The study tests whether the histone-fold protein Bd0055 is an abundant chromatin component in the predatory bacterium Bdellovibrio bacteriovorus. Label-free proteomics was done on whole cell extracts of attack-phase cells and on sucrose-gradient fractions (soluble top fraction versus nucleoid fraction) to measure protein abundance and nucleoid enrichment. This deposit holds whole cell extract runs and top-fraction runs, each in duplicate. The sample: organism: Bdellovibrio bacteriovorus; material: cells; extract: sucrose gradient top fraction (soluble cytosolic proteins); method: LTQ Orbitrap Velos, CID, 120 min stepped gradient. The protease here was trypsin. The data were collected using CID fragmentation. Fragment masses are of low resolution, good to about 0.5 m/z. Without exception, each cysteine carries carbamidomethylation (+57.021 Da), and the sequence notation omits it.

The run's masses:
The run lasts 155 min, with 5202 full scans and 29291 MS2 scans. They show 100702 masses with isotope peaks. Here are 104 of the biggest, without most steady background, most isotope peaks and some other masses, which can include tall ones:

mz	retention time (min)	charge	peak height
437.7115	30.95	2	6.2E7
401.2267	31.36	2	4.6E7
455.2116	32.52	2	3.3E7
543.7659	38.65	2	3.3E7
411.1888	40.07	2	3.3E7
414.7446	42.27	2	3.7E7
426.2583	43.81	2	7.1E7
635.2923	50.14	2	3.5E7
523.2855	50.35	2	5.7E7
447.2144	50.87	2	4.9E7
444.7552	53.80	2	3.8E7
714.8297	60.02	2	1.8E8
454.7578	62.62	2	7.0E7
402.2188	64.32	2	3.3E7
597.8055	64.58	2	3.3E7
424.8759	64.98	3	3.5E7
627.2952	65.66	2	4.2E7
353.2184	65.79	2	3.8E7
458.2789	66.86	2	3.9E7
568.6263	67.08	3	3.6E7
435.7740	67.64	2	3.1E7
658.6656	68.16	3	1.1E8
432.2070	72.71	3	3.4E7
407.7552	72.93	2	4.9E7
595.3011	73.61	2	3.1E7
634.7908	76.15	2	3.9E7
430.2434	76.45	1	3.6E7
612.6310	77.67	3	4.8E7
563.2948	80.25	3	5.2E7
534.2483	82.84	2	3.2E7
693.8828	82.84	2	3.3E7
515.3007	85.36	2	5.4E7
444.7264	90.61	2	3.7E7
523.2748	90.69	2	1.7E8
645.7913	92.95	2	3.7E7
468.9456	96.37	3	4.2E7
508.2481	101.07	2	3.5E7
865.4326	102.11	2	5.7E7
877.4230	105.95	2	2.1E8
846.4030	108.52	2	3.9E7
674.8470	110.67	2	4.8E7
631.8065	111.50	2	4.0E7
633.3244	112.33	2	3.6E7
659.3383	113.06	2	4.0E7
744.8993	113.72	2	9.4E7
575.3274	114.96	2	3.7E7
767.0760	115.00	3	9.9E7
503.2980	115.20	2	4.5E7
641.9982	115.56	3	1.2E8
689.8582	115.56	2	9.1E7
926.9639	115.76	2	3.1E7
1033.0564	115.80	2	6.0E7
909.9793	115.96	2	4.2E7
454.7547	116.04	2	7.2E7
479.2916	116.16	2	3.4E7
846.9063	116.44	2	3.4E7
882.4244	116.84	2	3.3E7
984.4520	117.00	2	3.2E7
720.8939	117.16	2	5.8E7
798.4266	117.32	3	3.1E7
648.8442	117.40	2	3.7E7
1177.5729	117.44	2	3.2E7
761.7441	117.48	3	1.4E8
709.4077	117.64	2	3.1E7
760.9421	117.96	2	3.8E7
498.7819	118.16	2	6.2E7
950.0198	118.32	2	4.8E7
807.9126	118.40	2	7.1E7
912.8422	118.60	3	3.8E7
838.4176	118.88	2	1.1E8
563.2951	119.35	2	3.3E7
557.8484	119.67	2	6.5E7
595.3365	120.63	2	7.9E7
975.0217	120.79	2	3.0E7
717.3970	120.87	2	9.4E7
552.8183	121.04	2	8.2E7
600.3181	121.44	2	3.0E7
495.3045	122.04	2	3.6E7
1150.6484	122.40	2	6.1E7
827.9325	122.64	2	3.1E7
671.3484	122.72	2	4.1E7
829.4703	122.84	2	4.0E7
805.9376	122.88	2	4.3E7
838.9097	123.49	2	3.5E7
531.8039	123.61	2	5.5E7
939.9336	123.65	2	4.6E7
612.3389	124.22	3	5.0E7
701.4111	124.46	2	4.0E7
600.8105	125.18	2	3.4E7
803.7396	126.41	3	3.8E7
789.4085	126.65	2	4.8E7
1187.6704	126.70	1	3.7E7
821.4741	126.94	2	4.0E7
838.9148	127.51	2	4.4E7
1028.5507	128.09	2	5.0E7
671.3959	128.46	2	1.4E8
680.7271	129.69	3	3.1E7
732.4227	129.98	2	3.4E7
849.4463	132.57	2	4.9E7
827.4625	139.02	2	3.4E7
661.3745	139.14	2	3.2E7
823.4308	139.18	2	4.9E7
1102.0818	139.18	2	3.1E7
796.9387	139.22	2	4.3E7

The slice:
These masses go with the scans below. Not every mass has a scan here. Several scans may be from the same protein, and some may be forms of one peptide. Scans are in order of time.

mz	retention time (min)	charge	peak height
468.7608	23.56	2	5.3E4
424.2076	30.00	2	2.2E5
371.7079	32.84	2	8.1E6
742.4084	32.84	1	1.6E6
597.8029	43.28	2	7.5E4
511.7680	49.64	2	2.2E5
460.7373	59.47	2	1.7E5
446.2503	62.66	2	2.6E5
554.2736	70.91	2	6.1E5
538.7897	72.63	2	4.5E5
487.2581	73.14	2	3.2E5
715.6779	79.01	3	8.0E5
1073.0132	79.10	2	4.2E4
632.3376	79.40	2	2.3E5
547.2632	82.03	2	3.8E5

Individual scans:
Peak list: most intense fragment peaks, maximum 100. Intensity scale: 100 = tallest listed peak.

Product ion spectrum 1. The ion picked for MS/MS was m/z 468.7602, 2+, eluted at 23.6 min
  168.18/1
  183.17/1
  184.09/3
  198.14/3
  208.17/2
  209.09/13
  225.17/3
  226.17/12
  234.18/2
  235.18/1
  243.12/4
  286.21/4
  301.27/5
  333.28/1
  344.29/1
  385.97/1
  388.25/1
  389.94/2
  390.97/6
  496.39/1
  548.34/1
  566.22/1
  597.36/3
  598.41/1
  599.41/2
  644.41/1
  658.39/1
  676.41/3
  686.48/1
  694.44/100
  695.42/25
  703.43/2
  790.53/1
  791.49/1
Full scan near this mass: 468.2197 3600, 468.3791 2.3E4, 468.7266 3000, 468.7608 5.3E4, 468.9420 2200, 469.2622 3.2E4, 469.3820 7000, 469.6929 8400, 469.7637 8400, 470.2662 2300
Candidate sequences:
1. NKPTYVSK: 0.99
Marked peaks: 694.44: y6 | 695.42: y6 M+1 | 226.17: b2-NH3 | 243.12: b2 | 225.17: b2-H2O | 676.41: y6-H2O | 597.36: y5 | 234.18: y2 | 703.43: b6 | 333.28: y3 | 598.41: y5 M+1

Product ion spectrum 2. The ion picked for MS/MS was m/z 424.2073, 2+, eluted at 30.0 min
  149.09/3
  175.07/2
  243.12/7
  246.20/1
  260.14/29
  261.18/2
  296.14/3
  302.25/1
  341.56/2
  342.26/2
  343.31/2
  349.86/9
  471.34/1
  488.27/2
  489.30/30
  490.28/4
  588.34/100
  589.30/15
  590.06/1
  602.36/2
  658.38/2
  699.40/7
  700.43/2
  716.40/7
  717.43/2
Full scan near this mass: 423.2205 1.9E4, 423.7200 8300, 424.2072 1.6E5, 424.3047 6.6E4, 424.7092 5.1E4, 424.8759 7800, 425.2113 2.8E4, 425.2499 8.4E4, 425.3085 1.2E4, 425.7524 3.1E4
Candidate sequences:
1. MQVENAR: 0.99
Marked peaks: 588.34: y5 | 489.30: y4 | 260.14: b2 | 589.30: y5 M+1 | 349.86: y6-H2O^2 | 699.40: y6-NH3 | 716.40: y6 | 243.12: b2-NH3 | 490.28: y4 M+1 | 488.27: b4 | 700.43: y6-NH3 M+1 | 717.43: y6 M+1 | 246.20: y2

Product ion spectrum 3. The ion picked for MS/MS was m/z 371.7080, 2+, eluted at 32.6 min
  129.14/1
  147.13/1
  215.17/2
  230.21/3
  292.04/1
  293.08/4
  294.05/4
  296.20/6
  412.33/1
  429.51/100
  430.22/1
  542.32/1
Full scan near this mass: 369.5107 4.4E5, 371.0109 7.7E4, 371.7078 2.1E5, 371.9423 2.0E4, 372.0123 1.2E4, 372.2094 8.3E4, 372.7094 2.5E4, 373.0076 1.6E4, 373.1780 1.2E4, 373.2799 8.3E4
Candidate sequences:
1. EALPNAK: 0.99
Marked peaks: 429.51: y4 | 296.20: b3-H2O | 147.13: y1

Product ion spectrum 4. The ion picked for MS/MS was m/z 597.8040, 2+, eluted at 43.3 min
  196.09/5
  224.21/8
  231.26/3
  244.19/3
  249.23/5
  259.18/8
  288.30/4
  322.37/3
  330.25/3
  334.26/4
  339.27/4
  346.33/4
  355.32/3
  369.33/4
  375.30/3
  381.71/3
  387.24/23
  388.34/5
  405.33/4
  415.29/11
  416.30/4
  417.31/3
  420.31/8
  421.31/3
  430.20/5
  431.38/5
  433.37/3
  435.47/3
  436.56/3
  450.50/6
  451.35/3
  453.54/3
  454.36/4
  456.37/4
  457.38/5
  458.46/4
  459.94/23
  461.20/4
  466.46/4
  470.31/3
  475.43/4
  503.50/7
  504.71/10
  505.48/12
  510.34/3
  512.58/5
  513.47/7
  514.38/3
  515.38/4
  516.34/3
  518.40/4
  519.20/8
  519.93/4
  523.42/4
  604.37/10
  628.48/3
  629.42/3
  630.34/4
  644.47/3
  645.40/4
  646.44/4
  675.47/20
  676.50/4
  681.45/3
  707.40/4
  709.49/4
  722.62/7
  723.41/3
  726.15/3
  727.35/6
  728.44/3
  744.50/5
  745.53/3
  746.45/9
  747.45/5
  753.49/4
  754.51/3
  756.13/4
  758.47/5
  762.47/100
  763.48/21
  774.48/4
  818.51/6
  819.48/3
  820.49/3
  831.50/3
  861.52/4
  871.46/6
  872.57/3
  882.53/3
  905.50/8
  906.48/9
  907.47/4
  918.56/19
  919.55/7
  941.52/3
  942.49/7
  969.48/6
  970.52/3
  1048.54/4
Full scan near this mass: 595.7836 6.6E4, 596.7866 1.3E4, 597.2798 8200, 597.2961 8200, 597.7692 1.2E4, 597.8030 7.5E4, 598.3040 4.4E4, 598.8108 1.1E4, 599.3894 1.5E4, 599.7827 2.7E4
Candidate sequences:
1. EFGVSAEEAKK: 0.99
Marked peaks: 762.47: y7 | 459.94: y9^2 | 763.48: y7 M+1 | 675.47: y6 | 918.56: y9 | 415.29: b4-H2O | 604.37: y5 | 259.18: b2-H2O | 919.55: y9 M+1 | 249.23: a2 | 346.33: y3 | 861.52: y8 | 405.33: a4 | 334.26: b3 | 475.43: y4 | 676.50: y6 M+1 | 433.37: b4 | 831.50: b8-H2O

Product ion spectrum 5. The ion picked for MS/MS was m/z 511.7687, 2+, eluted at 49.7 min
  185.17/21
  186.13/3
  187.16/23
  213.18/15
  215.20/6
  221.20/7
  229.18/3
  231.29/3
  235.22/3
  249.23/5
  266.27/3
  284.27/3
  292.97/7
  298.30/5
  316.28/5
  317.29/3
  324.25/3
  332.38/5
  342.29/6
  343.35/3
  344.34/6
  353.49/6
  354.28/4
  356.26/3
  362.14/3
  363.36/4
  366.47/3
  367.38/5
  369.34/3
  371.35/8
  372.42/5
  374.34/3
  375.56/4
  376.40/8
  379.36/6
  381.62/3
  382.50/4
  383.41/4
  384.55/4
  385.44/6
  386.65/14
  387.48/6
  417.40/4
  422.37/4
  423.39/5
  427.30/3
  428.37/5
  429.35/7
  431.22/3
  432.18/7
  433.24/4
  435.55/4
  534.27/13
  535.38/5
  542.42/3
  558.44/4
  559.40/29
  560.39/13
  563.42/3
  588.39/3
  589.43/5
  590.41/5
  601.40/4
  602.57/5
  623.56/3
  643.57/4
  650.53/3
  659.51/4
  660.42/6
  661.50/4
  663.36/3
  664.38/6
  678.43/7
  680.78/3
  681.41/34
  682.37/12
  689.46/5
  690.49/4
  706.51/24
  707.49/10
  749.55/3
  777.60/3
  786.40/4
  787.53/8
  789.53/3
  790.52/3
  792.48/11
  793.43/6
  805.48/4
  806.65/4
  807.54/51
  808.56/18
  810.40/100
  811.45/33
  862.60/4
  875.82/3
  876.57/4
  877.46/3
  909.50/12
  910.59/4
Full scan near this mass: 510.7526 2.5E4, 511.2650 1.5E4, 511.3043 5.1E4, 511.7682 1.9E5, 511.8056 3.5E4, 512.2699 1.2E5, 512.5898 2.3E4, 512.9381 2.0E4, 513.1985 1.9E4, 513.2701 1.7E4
Candidate sequences:
1. IVEFYSHK: 0.99
Marked peaks: 810.40: y6 | 681.41: y5 | 811.45: y6 M+1 | 185.17: a2 | 213.18: b2 | 534.27: y4 | 909.50: y7 | 682.37: y5 M+1 | 792.48: y6-H2O | 371.35: y3 | 342.29: b3 | 664.38: y5-NH3 | 535.38: y4 M+1 | 910.59: y7 M+1 | 663.36: y5-H2O | 284.27: y2 | 324.25: b3-H2O

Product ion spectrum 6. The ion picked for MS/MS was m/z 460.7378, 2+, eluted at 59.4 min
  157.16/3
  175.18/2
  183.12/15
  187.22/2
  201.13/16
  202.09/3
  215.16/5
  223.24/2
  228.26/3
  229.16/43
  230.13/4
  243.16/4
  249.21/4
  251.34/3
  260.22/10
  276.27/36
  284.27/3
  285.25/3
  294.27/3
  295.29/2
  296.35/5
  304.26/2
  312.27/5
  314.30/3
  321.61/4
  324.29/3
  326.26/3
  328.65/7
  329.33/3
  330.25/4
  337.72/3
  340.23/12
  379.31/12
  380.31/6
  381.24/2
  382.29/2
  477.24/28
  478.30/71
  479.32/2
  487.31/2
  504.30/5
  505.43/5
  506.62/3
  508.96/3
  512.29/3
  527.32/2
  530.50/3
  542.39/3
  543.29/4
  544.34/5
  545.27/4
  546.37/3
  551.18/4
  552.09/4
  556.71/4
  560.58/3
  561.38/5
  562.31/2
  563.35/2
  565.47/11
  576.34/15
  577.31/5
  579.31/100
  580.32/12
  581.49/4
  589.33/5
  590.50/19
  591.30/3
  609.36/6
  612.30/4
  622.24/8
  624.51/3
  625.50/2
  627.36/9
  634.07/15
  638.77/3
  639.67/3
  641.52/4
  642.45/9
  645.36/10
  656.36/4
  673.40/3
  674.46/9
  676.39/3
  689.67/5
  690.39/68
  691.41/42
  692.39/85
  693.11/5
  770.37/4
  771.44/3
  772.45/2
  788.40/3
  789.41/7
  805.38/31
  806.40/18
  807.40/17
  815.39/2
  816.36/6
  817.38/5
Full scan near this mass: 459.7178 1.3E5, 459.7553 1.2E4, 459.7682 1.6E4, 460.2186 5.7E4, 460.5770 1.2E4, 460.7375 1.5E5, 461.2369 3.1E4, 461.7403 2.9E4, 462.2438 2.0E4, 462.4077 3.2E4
Candidate sequences:
1. LDLTSDTR: 0.99
Marked peaks: 579.31: y5 | 692.39: y6 | 478.30: y4 | 229.16: b2 | 276.27: y2 | 807.40: y7 | 201.13: a2 | 580.32: y5 M+1 | 645.36: b6 | 627.36: b6-H2O | 674.46: y6-H2O | 789.41: y7-H2O | 324.29: b3-H2O | 314.30: a3 | 157.16: y1-H2O | 512.29: b5-H2O | 479.32: y4 M+1 | 175.18: y1

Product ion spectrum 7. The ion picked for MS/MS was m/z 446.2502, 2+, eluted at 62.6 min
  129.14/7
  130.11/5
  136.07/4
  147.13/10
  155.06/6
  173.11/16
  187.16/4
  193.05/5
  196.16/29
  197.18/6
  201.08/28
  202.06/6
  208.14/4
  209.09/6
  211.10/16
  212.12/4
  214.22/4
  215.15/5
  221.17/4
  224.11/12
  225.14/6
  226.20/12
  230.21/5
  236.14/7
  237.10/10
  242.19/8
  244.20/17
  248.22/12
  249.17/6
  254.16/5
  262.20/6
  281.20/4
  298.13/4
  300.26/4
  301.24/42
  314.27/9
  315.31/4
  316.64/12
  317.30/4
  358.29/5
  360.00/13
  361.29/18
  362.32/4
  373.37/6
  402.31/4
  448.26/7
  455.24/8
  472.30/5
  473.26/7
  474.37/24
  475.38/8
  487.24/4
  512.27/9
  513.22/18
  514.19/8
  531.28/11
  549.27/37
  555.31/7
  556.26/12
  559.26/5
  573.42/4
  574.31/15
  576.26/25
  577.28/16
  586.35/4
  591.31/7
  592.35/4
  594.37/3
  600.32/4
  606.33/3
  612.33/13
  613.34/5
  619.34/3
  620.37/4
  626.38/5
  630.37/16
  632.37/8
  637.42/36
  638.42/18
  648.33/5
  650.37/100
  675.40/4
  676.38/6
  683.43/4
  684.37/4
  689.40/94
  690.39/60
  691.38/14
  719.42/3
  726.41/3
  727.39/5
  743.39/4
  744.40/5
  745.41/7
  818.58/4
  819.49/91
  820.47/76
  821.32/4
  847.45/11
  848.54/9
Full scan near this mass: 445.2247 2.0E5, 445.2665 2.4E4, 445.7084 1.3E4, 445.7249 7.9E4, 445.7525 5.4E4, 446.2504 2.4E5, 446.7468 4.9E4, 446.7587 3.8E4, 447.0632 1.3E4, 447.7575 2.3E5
Candidate sequences:
1. QLTFTGPK: 0.99
Marked peaks: 650.37: y6 | 301.24: y3 | 549.27: y5 | 244.20: y2 | 630.37: b6-H2O | 574.31: b5-NH3 | 224.11: b2-H2O | 226.20: y2-H2O | 531.28: y5-H2O | 147.13: y1 | 632.37: y6-H2O | 242.19: b2 | 591.31: b5 | 129.14: y1-H2O | 473.26: b4-NH3 | 472.30: b4-H2O | 727.39: b7-H2O | 648.33: b6 | 402.31: y4 | 573.42: b5-H2O | 214.22: a2 | 592.35: b5 M+1

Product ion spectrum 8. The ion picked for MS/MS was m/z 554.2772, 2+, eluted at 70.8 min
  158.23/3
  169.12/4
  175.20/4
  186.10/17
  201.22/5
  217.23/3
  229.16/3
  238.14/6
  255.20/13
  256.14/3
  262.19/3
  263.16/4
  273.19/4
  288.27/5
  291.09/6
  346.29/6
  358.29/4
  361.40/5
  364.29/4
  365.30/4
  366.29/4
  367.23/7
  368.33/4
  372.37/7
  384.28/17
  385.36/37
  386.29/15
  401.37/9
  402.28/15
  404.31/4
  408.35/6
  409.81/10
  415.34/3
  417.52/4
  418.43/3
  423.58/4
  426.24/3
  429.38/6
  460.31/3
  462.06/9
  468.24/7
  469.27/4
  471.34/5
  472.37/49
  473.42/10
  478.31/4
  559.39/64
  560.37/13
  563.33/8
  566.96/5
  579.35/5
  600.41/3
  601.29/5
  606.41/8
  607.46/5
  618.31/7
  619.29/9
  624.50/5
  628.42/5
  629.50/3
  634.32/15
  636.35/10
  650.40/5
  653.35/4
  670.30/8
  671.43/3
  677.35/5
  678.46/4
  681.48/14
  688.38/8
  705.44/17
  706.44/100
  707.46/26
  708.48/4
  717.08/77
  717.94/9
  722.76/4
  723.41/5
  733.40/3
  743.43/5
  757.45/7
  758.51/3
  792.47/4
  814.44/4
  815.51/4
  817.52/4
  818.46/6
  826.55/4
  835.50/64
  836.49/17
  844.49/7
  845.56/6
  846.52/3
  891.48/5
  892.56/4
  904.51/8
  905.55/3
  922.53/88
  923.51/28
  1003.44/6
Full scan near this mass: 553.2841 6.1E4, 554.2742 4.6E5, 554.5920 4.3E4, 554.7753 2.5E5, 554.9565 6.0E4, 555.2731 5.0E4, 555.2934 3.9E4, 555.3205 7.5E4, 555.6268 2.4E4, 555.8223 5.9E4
Candidate sequences:
1. NASEFSSPLR: 0.99
Marked peaks: 706.44: y6 | 922.53: y8 | 559.39: y5 | 835.50: y7 | 472.37: y4 | 385.36: y3 | 923.51: y8 M+1 | 707.46: y6 M+1 | 836.49: y7 M+1 | 186.10: b2 | 384.28: b4-H2O | 705.44: b7-H2O | 402.28: b4 | 255.20: b3-H2O | 560.37: y5 M+1 | 636.35: b6 | 473.42: y4 M+1 | 619.29: b6-NH3 | 462.06: y8^2 | 904.51: y8-H2O | 618.31: b6-H2O | 818.46: y7-NH3 | 723.41: b7 | 288.27: y2 | 817.52: y7-H2O | 273.19: b3 | 169.12: b2-NH3 | 175.20: y1

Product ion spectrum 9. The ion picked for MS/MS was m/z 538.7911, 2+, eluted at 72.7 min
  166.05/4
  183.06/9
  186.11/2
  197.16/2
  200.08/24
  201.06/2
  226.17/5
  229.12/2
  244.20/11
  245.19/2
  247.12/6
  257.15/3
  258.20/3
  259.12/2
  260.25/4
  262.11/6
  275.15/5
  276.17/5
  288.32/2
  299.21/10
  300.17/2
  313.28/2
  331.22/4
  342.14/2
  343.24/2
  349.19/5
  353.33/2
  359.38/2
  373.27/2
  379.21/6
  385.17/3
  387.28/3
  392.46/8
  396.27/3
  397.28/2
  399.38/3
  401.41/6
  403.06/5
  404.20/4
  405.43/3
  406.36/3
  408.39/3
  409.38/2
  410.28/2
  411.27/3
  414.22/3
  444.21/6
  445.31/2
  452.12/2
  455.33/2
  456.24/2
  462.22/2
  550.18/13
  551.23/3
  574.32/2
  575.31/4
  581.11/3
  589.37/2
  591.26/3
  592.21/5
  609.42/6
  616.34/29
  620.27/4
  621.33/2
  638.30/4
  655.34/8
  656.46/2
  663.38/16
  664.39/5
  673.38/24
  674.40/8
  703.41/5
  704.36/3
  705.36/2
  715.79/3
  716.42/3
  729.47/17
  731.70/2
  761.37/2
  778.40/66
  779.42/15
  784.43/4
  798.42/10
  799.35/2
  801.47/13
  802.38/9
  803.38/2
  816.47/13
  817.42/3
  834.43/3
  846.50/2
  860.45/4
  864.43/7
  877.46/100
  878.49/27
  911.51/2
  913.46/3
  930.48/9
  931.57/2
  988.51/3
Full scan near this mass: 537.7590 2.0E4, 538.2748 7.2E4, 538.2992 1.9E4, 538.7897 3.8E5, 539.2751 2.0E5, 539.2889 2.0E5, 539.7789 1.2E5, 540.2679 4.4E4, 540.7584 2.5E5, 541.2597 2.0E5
Candidate sequences:
1. AQVDLQFQK: 0.99
Marked peaks: 877.46: y7 | 778.40: y6 | 878.49: y7 M+1 | 200.08: b2 | 663.38: y5 | 779.42: y6 M+1 | 550.18: y4 | 299.21: b3 | 930.48: b8 | 183.06: b2-NH3 | 655.34: b6 | 664.39: y5 M+1 | 275.15: y2 | 860.45: y7-NH3 | 784.43: b7-H2O | 638.30: b6-NH3 | 913.46: b8-NH3 | 551.23: y4 M+1 | 414.22: b4 | 988.51: y8-NH3 | 257.15: y2-H2O | 396.27: b4-H2O | 931.57: b8 M+1 | 656.46: b6 M+1

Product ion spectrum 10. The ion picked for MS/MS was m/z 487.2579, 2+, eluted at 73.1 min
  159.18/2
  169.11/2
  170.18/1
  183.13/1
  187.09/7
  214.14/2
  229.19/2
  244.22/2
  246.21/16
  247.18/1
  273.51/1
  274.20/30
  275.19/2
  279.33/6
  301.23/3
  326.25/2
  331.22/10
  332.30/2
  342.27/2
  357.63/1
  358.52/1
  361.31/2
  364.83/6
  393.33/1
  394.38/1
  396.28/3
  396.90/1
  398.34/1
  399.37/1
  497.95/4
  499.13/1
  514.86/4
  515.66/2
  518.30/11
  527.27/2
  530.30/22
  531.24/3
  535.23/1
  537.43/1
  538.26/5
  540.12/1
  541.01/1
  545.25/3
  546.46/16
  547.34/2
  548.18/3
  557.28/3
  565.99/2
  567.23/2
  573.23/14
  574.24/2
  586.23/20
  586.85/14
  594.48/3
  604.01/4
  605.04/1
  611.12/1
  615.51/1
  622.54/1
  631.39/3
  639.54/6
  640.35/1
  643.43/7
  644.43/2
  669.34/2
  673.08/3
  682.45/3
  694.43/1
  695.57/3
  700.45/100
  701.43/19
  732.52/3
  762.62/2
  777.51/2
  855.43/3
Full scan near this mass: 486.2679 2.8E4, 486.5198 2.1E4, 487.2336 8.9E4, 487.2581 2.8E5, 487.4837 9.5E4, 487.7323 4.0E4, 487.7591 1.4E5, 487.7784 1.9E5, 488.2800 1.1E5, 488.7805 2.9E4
Candidate sequences:
1. SWGLTGAGPK: 0.98
Marked peaks: 700.45: y8 | 274.20: b2 | 530.30: y6 | 701.43: y8 M+1 | 246.21: a2 | 331.22: b3 | 643.43: y7 | 531.24: y6 M+1 | 301.23: y3 | 682.45: y8-H2O | 545.25: b5 | 527.27: b5-H2O | 644.43: y7 M+1 | 244.22: y2

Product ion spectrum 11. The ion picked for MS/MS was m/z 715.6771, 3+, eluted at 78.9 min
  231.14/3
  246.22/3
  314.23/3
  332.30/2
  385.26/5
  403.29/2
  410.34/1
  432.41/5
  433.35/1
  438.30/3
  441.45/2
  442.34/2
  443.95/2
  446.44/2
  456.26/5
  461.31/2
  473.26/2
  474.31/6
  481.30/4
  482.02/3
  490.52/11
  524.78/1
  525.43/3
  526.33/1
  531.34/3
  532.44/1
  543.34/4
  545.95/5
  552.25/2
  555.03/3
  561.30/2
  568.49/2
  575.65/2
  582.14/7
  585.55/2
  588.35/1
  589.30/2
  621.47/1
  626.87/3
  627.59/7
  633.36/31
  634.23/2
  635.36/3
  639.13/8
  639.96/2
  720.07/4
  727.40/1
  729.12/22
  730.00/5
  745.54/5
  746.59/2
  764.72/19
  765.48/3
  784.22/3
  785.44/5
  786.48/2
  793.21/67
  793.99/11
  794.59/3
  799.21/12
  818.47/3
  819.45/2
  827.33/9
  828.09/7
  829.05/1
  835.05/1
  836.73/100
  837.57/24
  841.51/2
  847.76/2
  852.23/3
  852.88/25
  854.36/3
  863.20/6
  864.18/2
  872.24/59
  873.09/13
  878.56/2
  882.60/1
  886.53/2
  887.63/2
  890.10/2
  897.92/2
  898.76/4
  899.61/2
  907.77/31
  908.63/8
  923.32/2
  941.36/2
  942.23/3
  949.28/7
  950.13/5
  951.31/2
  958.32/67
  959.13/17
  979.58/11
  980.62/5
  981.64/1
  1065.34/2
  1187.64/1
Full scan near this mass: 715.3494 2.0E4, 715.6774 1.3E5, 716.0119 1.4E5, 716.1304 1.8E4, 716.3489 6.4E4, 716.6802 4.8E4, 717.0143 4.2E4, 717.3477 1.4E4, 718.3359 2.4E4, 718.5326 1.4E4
Candidate sequences:
1. TETAASGAFSNEPHTLVGEAR: 0.99
Marked peaks: 836.73: y16^2 | 793.21: y15^2 | 958.32: y19^2 | 872.24: y17^2 | 907.77: y18^2 | 729.12: y13^2 | 764.72: y14^2 | 799.21: b16-H2O^2 | 979.58: y9 | 490.52: y9^2 | 827.33: y16-H2O^2 | 474.31: b5 | 980.62: y9 M+1 | 456.26: b5-H2O | 432.41: y4 | 745.54: y7 | 385.26: b4-H2O | 543.34: b6-H2O | 314.23: b3-H2O | 231.14: b2 | 818.47: b9-H2O | 246.22: y2 | 531.34: y5 | 555.03: y10^2 | 746.59: y7 M+1 | 403.29: b4 | 332.30: b3 | 561.30: b6 | 819.45: b9-H2O M+1 | 433.35: y4 M+1

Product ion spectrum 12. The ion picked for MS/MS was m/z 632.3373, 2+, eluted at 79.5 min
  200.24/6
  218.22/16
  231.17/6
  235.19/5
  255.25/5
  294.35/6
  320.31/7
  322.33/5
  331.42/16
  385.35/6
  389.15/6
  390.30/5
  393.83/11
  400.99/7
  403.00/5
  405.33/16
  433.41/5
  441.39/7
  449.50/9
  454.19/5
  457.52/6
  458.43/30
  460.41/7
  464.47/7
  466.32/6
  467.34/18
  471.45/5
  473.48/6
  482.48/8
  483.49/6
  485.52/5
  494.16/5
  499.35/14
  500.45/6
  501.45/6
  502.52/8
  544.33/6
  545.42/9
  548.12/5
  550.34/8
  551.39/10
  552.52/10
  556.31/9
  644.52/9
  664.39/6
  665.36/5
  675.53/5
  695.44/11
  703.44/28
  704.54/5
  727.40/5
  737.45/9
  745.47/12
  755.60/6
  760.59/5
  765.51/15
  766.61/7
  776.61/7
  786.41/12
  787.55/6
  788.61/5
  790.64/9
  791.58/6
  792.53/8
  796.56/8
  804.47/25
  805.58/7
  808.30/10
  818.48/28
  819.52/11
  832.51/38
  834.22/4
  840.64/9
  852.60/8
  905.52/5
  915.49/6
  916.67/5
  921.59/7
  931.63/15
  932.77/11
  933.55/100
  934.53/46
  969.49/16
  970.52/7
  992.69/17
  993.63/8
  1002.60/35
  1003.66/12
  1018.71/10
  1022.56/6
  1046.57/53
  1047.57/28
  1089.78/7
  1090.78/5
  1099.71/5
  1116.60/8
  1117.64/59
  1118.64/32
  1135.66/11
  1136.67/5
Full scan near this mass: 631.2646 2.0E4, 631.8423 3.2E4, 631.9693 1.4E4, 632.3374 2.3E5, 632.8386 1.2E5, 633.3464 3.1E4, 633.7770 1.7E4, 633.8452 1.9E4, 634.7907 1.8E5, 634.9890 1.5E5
Candidate sequences:
1. DRGGLGFTEIAK: 0.99
Marked peaks: 933.55: b9 | 1117.64: b11 | 1046.57: b10 | 934.53: b9 M+1 | 1118.64: b11 M+1 | 1047.57: b10 M+1 | 703.44: b7 | 804.47: b8 | 467.34: b9^2 | 992.69: y10 | 331.42: y3 | 218.22: y2 | 765.51: y7 | 499.35: b5 | 786.41: b8-H2O | 556.31: b6 | 993.63: y10 M+1 | 766.61: y7 M+1 | 805.58: b8 M+1 | 460.41: y4 | 915.49: b9-H2O | 200.24: y2-H2O | 500.45: b5 M+1 | 905.52: a9 | 704.54: b7 M+1 | 255.25: b2-NH3 | 1099.71: b11-H2O

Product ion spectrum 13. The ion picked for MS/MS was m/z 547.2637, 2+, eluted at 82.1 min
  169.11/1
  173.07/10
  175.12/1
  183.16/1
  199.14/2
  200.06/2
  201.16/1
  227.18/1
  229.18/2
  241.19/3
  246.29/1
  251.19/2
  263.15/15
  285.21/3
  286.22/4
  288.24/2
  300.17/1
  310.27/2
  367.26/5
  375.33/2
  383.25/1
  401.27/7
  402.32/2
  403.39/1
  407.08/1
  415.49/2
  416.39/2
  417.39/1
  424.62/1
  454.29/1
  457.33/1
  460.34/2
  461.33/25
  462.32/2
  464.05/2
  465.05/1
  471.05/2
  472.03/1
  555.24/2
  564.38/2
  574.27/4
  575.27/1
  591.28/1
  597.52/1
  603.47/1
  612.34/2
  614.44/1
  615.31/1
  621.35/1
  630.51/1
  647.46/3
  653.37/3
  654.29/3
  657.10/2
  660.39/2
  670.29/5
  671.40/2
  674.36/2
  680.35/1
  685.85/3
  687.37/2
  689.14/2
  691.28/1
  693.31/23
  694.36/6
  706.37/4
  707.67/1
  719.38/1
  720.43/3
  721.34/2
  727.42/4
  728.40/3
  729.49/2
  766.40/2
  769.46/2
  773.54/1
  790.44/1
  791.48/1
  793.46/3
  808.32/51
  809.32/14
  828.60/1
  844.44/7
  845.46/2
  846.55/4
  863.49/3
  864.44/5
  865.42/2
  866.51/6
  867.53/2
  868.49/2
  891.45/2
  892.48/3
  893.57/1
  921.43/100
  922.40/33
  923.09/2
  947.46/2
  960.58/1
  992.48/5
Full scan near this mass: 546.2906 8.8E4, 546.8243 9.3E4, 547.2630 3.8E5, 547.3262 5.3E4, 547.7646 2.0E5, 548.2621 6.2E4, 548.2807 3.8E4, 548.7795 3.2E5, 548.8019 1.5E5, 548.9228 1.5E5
Candidate sequences:
1. TALDYYGYK: 0.99
Marked peaks: 921.43: y7 | 808.32: y6 | 922.40: y7 M+1 | 461.33: y7^2 | 693.31: y5 | 809.32: y6 M+1 | 173.07: b2 | 401.27: b4 | 694.36: y5 M+1 | 367.26: y3 | 992.48: y8 | 727.42: b6 | 286.22: b3 | 402.32: b4 M+1 | 947.46: b8 | 310.27: y2

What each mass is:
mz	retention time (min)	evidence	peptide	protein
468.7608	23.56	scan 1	NKPTYVSK	Putative hydrolase (Q6MP97)
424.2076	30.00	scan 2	MQVENAR	Uncharacterized protein (Q6MR80)
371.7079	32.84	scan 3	EALPNAK	rplN
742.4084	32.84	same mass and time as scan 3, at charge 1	EALPNAK	rplN
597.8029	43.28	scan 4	EFGVSAEEAKK	Putative hydrolase (Q6MP97)
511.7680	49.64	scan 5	IVEFYSHK	Uncharacterized protein (Q6MKB0)
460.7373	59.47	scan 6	LDLTSDTR	Uncharacterized protein (Q6MR80)
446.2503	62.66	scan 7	QLTFTGPK	Component of the Tol biopolymer transport system (Q6MLF8)
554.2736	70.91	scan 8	NASEFSSPLR	Putative hydrolase (Q6MP97)
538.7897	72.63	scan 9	AQVDLQFQK	Component of the Tol biopolymer transport system (Q6MLF8)
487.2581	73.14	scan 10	SWGLTGAGPK	Component of the Tol biopolymer transport system (Q6MLF8)
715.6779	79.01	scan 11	TETAASGAFSNEPHTLVGEAR	Component of the Tol biopolymer transport system (Q6MLF8)
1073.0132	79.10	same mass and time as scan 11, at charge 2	TETAASGAFSNEPHTLVGEAR	Component of the Tol biopolymer transport system (Q6MLF8)
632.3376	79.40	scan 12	DRGGLGFTEIAK	Putative hydrolase (Q6MP97)
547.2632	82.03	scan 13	TALDYYGYK	Uncharacterized protein (Q6MKB0)

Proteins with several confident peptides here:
- Scans 1, 4, 8 and 12: 4 peptides of Putative hydrolase (Bd0963, Q6MP97). These scans cover residues 21-30, 205-215 and 251-270 of its 277 residues.
- Scans 2 and 6: 2 peptides of Uncharacterized protein (Bd0217, Q6MR80). These scans cover residues 62-68 and 89-96 of its 190 residues.
- Scans 5 and 13: 2 peptides of Uncharacterized protein (Bd2496, Q6MKB0). These scans cover residues 107-115 and 131-138 of its 247 residues.
- Scans 7, 9, 10 and 11: 4 peptides of Component of the Tol biopolymer transport system (Bd2053, Q6MLF8). These scans cover residues 35-63, 434-443 and 640-648 of its 974 residues.